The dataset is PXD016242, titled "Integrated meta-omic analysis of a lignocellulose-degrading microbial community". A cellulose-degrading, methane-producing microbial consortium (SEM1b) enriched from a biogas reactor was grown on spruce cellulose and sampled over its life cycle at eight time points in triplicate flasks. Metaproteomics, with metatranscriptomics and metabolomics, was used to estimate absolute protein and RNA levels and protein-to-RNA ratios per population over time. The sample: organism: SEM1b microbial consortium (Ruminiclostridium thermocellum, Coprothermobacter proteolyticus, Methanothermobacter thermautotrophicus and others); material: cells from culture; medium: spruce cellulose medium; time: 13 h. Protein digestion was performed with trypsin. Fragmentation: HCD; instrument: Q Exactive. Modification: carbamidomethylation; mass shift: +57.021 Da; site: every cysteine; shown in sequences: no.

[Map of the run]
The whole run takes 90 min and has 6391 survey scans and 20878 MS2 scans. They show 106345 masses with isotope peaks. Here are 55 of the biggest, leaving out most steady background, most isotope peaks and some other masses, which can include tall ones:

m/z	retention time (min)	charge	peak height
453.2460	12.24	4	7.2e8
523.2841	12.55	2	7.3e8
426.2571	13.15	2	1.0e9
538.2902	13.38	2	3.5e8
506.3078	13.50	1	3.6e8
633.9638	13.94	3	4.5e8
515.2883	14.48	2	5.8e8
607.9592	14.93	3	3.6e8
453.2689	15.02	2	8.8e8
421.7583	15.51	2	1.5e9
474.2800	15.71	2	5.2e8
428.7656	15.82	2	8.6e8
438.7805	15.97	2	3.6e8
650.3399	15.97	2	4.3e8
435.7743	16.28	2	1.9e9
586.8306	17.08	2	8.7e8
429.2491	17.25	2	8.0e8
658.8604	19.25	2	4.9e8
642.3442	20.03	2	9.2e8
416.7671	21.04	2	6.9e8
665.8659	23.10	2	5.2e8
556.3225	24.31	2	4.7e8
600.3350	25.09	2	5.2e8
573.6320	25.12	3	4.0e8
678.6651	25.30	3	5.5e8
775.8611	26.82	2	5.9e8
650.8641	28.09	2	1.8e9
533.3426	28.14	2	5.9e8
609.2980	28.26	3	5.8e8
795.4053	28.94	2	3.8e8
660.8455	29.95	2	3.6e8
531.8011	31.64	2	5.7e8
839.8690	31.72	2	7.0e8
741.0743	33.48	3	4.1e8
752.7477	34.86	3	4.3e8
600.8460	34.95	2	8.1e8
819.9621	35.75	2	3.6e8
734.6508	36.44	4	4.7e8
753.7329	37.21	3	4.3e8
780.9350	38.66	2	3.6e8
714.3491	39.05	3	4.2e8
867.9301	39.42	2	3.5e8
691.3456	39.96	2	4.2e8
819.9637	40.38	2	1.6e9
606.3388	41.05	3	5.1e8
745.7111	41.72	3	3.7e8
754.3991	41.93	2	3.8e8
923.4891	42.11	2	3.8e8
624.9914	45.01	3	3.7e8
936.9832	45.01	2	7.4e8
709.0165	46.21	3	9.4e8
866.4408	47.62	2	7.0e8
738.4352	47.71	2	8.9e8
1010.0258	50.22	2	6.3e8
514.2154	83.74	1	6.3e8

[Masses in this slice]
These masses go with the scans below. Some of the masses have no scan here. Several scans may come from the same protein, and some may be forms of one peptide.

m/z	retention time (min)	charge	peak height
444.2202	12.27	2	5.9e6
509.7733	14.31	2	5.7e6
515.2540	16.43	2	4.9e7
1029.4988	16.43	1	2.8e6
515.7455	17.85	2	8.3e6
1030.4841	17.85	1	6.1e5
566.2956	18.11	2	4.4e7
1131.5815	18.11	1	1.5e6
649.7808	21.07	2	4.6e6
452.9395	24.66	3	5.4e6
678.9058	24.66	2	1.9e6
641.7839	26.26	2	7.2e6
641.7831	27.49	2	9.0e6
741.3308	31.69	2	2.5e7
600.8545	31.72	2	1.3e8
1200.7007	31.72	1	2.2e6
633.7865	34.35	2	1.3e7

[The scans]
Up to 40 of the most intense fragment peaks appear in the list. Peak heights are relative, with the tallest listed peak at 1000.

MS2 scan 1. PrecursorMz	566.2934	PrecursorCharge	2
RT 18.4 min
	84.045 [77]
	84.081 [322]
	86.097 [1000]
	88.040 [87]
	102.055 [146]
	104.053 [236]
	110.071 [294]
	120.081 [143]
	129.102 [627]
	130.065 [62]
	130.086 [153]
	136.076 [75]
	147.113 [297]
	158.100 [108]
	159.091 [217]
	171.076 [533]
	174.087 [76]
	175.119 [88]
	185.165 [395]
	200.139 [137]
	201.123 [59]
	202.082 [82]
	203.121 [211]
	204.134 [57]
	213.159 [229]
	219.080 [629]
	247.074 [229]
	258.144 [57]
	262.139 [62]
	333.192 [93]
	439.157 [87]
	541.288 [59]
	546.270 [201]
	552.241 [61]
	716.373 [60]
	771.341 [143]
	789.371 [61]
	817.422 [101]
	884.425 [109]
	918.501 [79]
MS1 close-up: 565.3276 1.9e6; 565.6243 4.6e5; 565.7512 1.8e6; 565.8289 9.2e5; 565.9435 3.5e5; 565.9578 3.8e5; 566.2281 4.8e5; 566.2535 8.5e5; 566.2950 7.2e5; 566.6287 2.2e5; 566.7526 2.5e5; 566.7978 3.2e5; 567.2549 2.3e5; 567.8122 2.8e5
Peptide: NSLTGLPMGGGK
Estimated probability: 99%
From: Glutamate dehydrogenase (Cthe_0374, A3DCD3, Acetivibrio thermocellus)
Annotated peaks:
* 147.113 = y1
* 204.134 = y2
* 546.270 = y6
* 716.373 = y8
* 817.422 = y9
* 202.082 = b2
* 129.102 = y1-H2O
* 130.086 = y1-NH3
* 174.087 = a2
* 84.081 = K-NH3 immonium
* 86.097 = L/I immonium
* 104.053 = M immonium

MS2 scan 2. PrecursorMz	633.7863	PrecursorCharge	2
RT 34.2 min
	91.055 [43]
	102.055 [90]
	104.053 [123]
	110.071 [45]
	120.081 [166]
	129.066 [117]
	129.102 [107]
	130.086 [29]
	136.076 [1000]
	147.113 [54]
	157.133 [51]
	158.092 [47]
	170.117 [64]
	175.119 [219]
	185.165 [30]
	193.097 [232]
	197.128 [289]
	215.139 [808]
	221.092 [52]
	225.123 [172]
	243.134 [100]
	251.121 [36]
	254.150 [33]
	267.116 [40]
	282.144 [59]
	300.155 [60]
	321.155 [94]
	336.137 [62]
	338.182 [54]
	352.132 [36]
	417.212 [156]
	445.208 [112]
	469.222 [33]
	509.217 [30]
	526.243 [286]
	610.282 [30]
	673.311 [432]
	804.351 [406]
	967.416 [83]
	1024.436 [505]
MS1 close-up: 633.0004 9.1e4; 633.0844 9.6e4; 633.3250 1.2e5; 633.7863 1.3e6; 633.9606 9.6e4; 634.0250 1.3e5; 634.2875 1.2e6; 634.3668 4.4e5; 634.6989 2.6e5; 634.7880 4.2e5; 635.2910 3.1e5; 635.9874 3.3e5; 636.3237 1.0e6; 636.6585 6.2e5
Peptide: EIGYMFGMYR
Estimated probability: 99%
From: Glutamate dehydrogenase (Cthe_0374, A3DCD3, Acetivibrio thermocellus)
Annotated peaks:
* 175.119 = y1
* 338.182 = y2
* 469.222 = y3
* 526.243 = y4
* 673.311 = y5
* 804.351 = y6
* 967.416 = y7
* 1024.436 = y8
* 243.134 = b2
* 300.155 = b3
* 158.092 = y1-NH3
* 321.155 = y2-NH3
* 509.217 = y4-NH3
* 225.123 = b2-H2O
* 282.144 = b3-H2O
* 445.208 = b4-H2O
* 102.055 = a1
* 215.139 = a2
* 193.097 = int(GY-CO)
* 221.092 = int(GY)
* 336.137 = int(MFG)
* 352.132 = int(GYM)
* 104.053 = M immonium
* 120.081 = F immonium
* 136.076 = Y immonium

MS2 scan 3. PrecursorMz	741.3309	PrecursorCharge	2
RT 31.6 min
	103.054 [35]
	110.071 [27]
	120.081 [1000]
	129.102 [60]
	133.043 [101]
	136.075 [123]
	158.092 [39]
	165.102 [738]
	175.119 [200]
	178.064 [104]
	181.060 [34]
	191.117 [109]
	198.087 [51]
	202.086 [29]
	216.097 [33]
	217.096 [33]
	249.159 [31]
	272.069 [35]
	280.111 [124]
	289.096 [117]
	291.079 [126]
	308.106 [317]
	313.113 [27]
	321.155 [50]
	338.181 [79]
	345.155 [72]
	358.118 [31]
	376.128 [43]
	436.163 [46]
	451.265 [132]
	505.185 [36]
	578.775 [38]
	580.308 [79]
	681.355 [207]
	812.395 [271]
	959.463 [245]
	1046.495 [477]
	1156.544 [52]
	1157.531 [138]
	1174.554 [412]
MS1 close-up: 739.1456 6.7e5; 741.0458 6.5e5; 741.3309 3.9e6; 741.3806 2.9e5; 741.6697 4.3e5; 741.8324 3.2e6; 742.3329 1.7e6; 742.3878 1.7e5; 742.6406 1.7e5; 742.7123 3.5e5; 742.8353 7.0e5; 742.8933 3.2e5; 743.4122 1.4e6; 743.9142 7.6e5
Peptide: FCQSFMTELYR
Estimated probability: 99%
From: Glutamate dehydrogenase (Cthe_0374, A3DCD3, Acetivibrio thermocellus)
Annotated peaks:
* 175.119 = y1
* 338.181 = y2
* 451.265 = y3
* 580.308 = y4
* 681.355 = y5
* 812.395 = y6
* 959.463 = y7
* 1046.495 = y8
* 1174.554 = y9
* 308.106 = b2
* 436.163 = b3
* 158.092 = y1-NH3
* 321.155 = y2-NH3
* 1156.544 = y9-H2O
* 1157.531 = y9-NH3
* 578.775 = y9-H2O++
* 505.185 = b4-H2O
* 280.111 = a2
* 198.087 = int(QS-H2O)
* 216.097 = int(QS)
* 289.096 = int(CQ)
* 358.118 = int(CQS-H2O)
* 376.128 = int(CQS)
* 120.081 = F immonium
* 133.043 = C(cam) immonium
* 136.075 = Y immonium

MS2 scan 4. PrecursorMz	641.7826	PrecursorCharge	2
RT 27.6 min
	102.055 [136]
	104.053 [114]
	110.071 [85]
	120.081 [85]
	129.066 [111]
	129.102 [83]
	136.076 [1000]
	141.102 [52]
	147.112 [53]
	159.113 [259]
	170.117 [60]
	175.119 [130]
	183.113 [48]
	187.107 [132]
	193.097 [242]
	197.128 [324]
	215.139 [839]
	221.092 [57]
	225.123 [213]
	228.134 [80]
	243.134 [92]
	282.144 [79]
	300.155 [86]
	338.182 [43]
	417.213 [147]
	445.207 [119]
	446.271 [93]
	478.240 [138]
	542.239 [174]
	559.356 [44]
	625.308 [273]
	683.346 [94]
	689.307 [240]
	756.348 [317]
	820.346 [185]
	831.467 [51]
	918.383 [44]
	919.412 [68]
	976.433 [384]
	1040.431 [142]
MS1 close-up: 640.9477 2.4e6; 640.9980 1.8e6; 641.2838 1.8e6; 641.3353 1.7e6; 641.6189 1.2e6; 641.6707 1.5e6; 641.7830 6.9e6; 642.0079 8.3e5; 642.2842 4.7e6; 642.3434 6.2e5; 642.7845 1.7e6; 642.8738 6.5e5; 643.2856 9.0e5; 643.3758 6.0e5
Compared with scan 2, this peptide measures about 15.99 Da heavier. Recurring here: that scan's b2, b3, y1 and y2. Shifted by that mass: scan 2's y4 to 542.239, y5 to 689.307, y6 to 820.346, y8 to 1040.431.
Peptide: EIGYMFGM(ox)YR
Estimated probability: 99%
From: Glutamate dehydrogenase (Cthe_0374, A3DCD3, Acetivibrio thermocellus)
Annotated peaks:
* 175.119 = y1
* 338.182 = y2
* 542.239 = y4
* 689.307 = y5
* 820.346 = y6
* 1040.431 = y8
* 243.134 = b2
* 300.155 = b3
* 478.240 = y4-CH4SO
* 625.308 = y5-CH4SO
* 756.348 = y6-CH4SO
* 919.412 = y7-CH4SO
* 976.433 = y8-CH4SO
* 225.123 = b2-H2O
* 282.144 = b3-H2O
* 445.207 = b4-H2O
* 102.055 = a1
* 215.139 = a2
* 193.097 = int(GY-CO)
* 221.092 = int(GY)
* 104.053 = M immonium
* 120.081 = F immonium
* 136.076 = Y immonium

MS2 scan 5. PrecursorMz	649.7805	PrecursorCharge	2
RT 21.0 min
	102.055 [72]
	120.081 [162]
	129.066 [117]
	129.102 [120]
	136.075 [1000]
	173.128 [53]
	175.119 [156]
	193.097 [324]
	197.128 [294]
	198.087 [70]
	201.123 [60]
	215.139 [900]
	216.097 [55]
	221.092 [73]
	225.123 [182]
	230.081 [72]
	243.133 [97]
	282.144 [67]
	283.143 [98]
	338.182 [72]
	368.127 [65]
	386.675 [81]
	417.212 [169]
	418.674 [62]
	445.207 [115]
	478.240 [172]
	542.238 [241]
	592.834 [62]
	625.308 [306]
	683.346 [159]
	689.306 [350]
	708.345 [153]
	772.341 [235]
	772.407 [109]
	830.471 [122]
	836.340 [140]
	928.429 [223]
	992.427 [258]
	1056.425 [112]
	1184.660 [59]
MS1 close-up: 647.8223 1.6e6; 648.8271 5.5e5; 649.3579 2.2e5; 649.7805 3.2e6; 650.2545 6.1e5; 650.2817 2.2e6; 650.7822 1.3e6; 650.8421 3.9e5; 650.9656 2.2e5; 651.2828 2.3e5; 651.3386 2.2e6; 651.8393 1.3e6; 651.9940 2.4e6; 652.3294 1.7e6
Relative to scan 4, the neutral mass is about 16.00 Da heavier. The peaks in common include that scan's b2, y1, y2, y4 and y5. Shifted by that mass: that scan's y6 to 836.340, y8 to 1056.425.
Peptide: EIGYM(ox)FGM(ox)YR
Estimated probability: 99%
From: Glutamate dehydrogenase (Cthe_0374, A3DCD3, Acetivibrio thermocellus)
Annotated peaks:
* 175.119 = y1
* 338.182 = y2
* 542.238 = y4
* 689.306 = y5
* 836.340 = y6
* 418.674 = y6++
* 1056.425 = y8
* 243.133 = b2
* 478.240 = y4-CH4SO
* 625.308 = y5-CH4SO
* 772.341 = y6-CH4SO
* 386.675 = y6-CH4SO++
* 992.427 = y8-CH4SO
* 225.123 = b2-H2O
* 282.144 = b3-H2O
* 445.207 = b4-H2O
* 102.055 = a1
* 215.139 = a2
* 193.097 = int(GY-CO)
* 221.092 = int(GY)
* 368.127 = int(GYM(ox))
* 120.081 = F immonium
* 136.075 = Y immonium

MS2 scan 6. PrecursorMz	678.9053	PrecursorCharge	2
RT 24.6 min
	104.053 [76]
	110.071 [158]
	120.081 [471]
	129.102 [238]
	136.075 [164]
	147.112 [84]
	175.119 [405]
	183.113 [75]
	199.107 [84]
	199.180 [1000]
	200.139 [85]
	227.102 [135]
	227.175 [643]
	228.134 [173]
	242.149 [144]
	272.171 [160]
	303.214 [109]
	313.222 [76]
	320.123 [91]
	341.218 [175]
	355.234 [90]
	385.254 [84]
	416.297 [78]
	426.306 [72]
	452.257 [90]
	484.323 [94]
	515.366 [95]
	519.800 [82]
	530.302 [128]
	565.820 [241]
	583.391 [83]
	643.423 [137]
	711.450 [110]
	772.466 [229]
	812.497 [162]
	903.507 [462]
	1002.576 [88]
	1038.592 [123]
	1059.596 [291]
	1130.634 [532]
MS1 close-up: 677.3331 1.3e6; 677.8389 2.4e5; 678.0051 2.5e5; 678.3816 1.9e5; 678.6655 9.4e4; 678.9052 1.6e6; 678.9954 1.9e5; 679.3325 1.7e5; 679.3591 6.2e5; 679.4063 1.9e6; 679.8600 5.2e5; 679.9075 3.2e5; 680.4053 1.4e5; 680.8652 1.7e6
Peptide: LLAGVMEQVIKR
Estimated probability: 99%
From: Glutamate dehydrogenase (Cthe_0374, A3DCD3, Acetivibrio thermocellus)
Annotated peaks:
* 175.119 = y1
* 303.214 = y2
* 416.297 = y3
* 515.366 = y4
* 643.423 = y5
* 772.466 = y6
* 903.507 = y7
* 452.257 = y7++
* 1002.576 = y8
* 1059.596 = y9
* 530.302 = y9++
* 1130.634 = y10
* 565.820 = y10++
* 227.175 = b2
* 355.234 = b4
* 199.180 = a2
* 200.139 = int(QV-CO)
* 228.134 = int(QV)
* 242.149 = int(LAG)
* 341.218 = int(QVI)
* 104.053 = M immonium

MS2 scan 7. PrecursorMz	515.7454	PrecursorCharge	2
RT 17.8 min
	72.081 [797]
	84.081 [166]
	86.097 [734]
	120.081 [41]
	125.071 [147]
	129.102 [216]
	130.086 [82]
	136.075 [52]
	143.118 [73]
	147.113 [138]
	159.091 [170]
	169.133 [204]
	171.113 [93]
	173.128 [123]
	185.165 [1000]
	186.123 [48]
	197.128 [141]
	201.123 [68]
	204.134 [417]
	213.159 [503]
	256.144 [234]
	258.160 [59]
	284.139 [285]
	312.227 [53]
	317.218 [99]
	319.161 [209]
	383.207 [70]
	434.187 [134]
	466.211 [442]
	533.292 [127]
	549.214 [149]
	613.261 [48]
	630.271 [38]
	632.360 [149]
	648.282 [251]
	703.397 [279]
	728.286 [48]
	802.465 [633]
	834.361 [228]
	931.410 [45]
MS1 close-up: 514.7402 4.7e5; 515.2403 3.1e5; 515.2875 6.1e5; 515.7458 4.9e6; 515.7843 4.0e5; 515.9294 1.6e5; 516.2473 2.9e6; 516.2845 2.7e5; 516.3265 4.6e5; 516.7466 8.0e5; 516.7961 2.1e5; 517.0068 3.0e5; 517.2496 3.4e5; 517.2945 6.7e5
Peptide: VPWVDDN(deam)GK
Estimated probability: 99%
From: Glutamate dehydrogenase (Cthe_0374, A3DCD3, Acetivibrio thermocellus)
Annotated peaks:
* 147.113 = y1
* 204.134 = y2
* 319.161 = y3
* 434.187 = y4
* 549.214 = y5
* 648.282 = y6
* 834.361 = y7
* 931.410 = y8
* 466.211 = y8++
* 197.128 = b2
* 383.207 = b3
* 129.102 = y1-H2O
* 130.086 = y1-NH3
* 186.123 = y2-H2O
* 630.271 = y6-H2O
* 169.133 = a2
* 613.261 = int(PWVDD)
* 728.286 = int(PWVDDN(deam))
* 72.081 = V immonium
* 84.081 = K-NH3 immonium
* 159.091 = W immonium

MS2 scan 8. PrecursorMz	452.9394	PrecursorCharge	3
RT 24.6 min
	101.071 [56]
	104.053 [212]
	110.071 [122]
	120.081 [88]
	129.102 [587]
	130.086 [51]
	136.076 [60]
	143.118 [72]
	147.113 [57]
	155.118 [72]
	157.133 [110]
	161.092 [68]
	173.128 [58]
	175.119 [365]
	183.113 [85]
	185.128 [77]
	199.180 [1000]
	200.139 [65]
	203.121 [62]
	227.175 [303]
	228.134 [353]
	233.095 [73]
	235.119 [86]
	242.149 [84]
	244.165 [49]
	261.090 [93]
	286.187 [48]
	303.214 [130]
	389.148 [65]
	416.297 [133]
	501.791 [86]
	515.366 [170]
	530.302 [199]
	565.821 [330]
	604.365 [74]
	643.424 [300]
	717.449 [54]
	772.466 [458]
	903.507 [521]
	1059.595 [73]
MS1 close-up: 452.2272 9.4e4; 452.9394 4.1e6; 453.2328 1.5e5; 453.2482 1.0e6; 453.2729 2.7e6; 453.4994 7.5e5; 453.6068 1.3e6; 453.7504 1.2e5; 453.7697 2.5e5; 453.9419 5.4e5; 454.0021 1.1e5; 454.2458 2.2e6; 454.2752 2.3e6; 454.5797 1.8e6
Same neutral mass as scan 6, in a different charge state and at about the same time. Recurring here: that scan's y3, y4, y5, y6, y7, y9, y9++ and y10++.
Peptide: LLAGVMEQVIKR
Estimated probability: 99%
From: Glutamate dehydrogenase (Cthe_0374, A3DCD3, Acetivibrio thermocellus)
Annotated peaks:
* 175.119 = y1
* 303.214 = y2
* 416.297 = y3
* 515.366 = y4
* 643.424 = y5
* 772.466 = y6
* 903.507 = y7
* 501.791 = y8++
* 1059.595 = y9
* 530.302 = y9++
* 565.821 = y10++
* 227.175 = b2
* 286.187 = y2-NH3
* 200.139 = y3-NH3++
* 199.180 = a2
* 157.133 = int(LA-CO)
* 185.128 = int(LA)
* 228.134 = int(QV)
* 233.095 = int(ME-CO)
* 242.149 = int(LAG)
* 261.090 = int(ME)
* 389.148 = int(MEQ)
* 101.071 = Q immonium
* 104.053 = M immonium

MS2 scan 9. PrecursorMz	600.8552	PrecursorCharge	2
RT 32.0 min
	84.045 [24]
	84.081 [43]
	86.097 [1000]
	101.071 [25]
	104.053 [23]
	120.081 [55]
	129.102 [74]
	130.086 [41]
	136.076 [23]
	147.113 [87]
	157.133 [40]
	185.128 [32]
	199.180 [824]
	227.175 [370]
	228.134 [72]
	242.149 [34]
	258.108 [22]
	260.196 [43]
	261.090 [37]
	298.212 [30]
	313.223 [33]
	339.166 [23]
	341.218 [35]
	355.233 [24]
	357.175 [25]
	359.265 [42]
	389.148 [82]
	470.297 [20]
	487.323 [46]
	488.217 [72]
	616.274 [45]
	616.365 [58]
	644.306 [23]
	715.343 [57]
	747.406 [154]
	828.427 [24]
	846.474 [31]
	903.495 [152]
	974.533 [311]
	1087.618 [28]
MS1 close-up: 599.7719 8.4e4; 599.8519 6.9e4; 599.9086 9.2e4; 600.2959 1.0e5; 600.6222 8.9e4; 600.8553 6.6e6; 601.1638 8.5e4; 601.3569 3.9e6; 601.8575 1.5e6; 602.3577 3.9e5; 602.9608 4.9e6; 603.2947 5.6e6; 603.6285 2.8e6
Relative to scan 6, this peptide measures about 156.10 Da lighter. Shared peaks include scan 6's b2 and b4. Shifted by that mass: that scan's y2 to 147.113 (y1 here), y3 to 260.196 (y2 here), y4 to 359.265 (y3 here), y5 to 487.323 (y4 here), y6 to 616.365 (y5 here).
Peptide: LLAGVMEQVIK
Estimated probability: 99%
From: Glutamate dehydrogenase (Cthe_0374, A3DCD3, Acetivibrio thermocellus)
Annotated peaks:
* 147.113 = y1
* 260.196 = y2
* 359.265 = y3
* 487.323 = y4
* 616.365 = y5
* 747.406 = y6
* 846.474 = y7
* 903.495 = y8
* 974.533 = y9
* 1087.618 = y10
* 227.175 = b2
* 298.212 = b3
* 355.233 = b4
* 129.102 = y1-H2O
* 130.086 = y1-NH3
* 470.297 = y4-NH3
* 199.180 = a2
* 157.133 = int(LA-CO)
* 185.128 = int(LA)
* 228.134 = int(QV)
* 242.149 = int(LAG)
* 258.108 = int(EQ)
* 261.090 = int(ME)
* 339.166 = int(EQV-H2O)
* 341.218 = int(QVI)
* 357.175 = int(EQV)
* 389.148 = int(MEQ)
* 488.217 = int(VMEQ)
* 84.045 = E-H2O immonium
* 84.081 = K-NH3 immonium
* 86.097 = L/I immonium
* 101.071 = Q immonium
* 104.053 = M immonium

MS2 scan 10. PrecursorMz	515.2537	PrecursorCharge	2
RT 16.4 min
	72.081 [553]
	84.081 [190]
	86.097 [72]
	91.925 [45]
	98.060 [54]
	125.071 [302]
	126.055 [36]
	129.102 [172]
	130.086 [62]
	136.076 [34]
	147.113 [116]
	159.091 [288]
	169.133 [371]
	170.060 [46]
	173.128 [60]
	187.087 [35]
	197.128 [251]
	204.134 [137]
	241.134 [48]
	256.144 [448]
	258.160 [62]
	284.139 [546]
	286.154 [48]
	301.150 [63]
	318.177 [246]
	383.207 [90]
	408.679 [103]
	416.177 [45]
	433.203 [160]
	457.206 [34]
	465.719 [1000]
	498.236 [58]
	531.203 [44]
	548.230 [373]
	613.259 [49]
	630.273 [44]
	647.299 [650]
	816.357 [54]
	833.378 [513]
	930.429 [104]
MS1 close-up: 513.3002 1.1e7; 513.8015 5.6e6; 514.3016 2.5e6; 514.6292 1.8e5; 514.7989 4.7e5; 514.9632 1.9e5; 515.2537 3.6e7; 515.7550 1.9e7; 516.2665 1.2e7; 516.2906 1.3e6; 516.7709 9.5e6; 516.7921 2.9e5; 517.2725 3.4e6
Compared with scan 7, this peptide measures about 0.98 Da lighter. The peaks in common include that scan's b2, b3, y1 and y2. Moved by the same mass: scan 7's y3 to 318.177, y4 to 433.203, y5 to 548.230, y6 to 647.299, y7 to 833.378.
Peptide: VPWVDDNGK
Estimated probability: 99%
From: Glutamate dehydrogenase (Cthe_0374, A3DCD3, Acetivibrio thermocellus)
Annotated peaks:
* 147.113 = y1
* 204.134 = y2
* 318.177 = y3
* 433.203 = y4
* 548.230 = y5
* 647.299 = y6
* 833.378 = y7
* 930.429 = y8
* 465.719 = y8++
* 197.128 = b2
* 383.207 = b3
* 129.102 = y1-H2O
* 130.086 = y1-NH3
* 301.150 = y3-NH3
* 416.177 = y4-NH3
* 531.203 = y5-NH3
* 630.273 = y6-NH3
* 816.357 = y7-NH3
* 408.679 = y7-NH3++
* 457.206 = y8-NH3++
* 169.133 = a2
* 256.144 = int(PW-CO)
* 258.160 = int(WV-CO)
* 284.139 = int(PW)
* 286.154 = int(WV)
* 498.236 = int(PWVD)
* 613.259 = int(PWVDD)
* 72.081 = V immonium
* 84.081 = K-NH3 immonium
* 159.091 = W immonium

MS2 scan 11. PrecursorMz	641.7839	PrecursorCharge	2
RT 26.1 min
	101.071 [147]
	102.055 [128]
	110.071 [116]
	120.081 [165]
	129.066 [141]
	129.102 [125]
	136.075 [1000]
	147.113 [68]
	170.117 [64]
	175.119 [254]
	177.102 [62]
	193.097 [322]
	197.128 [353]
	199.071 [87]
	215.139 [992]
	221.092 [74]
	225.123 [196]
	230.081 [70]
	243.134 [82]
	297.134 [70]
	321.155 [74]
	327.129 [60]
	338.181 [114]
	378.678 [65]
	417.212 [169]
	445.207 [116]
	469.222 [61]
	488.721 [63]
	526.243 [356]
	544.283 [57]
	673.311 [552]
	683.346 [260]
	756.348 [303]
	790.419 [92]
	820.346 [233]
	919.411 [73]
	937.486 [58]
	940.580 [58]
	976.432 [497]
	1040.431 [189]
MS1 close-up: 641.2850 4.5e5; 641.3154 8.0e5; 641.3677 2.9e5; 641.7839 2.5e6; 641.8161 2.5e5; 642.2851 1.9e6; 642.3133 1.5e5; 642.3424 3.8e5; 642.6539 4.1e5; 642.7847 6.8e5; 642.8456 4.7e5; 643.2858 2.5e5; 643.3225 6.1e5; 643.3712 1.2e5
Same precursor as scan 4. A modification may sit on another residue here, which would move the fragments between the two sites. The peaks in common include that scan's b2, y1, y2, y6 and y8.
Peptide: EIGYM(ox)FGMYR
Estimated probability: 99%
From: Glutamate dehydrogenase (Cthe_0374, A3DCD3, Acetivibrio thermocellus)
Annotated peaks:
* 175.119 = y1
* 338.181 = y2
* 469.222 = y3
* 526.243 = y4
* 673.311 = y5
* 820.346 = y6
* 1040.431 = y8
* 243.134 = b2
* 321.155 = y2-NH3
* 756.348 = y6-CH4SO
* 919.411 = y7-CH4SO
* 976.432 = y8-CH4SO
* 225.123 = b2-H2O
* 445.207 = b4-H2O
* 102.055 = a1
* 215.139 = a2
* 193.097 = int(GY-CO)
* 221.092 = int(GY)
* 120.081 = F immonium
* 136.075 = Y immonium

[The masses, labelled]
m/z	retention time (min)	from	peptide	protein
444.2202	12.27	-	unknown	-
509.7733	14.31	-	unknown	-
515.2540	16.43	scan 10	VPWVDDNGK	Glutamate dehydrogenase (A3DCD3)
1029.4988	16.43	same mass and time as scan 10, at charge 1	VPWVDDNGK	Glutamate dehydrogenase (A3DCD3)
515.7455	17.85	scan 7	VPWVDDN(deam)GK	Glutamate dehydrogenase (A3DCD3)
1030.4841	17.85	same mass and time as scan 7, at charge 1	VPWVDDN(deam)GK	Glutamate dehydrogenase (A3DCD3)
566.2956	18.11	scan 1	NSLTGLPMGGGK	Glutamate dehydrogenase (A3DCD3)
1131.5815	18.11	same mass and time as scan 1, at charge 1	NSLTGLPMGGGK	Glutamate dehydrogenase (A3DCD3)
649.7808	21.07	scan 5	EIGYM(ox)FGM(ox)YR	Glutamate dehydrogenase (A3DCD3)
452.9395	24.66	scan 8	LLAGVMEQVIKR	Glutamate dehydrogenase (A3DCD3)
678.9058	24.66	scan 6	LLAGVMEQVIKR	Glutamate dehydrogenase (A3DCD3)
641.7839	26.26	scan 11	EIGYM(ox)FGMYR	Glutamate dehydrogenase (A3DCD3)
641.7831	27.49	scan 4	EIGYMFGM(ox)YR	Glutamate dehydrogenase (A3DCD3)
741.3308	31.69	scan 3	FCQSFMTELYR	Glutamate dehydrogenase (A3DCD3)
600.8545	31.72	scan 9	LLAGVMEQVIK	Glutamate dehydrogenase (A3DCD3)
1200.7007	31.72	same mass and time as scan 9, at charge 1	LLAGVMEQVIK	Glutamate dehydrogenase (A3DCD3)
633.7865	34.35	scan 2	EIGYMFGMYR	Glutamate dehydrogenase (A3DCD3)

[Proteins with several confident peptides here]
- Scans 1, 2, 3, 4, 5, 6, 7, 8, 9, 10 and 11: 6 peptides of Glutamate dehydrogenase (Cthe_0374, A3DCD3, Acetivibrio thermocellus). These scans cover residues 3-14, 62-70, 114-125, 143-153 and 172-181 of its 444 residues.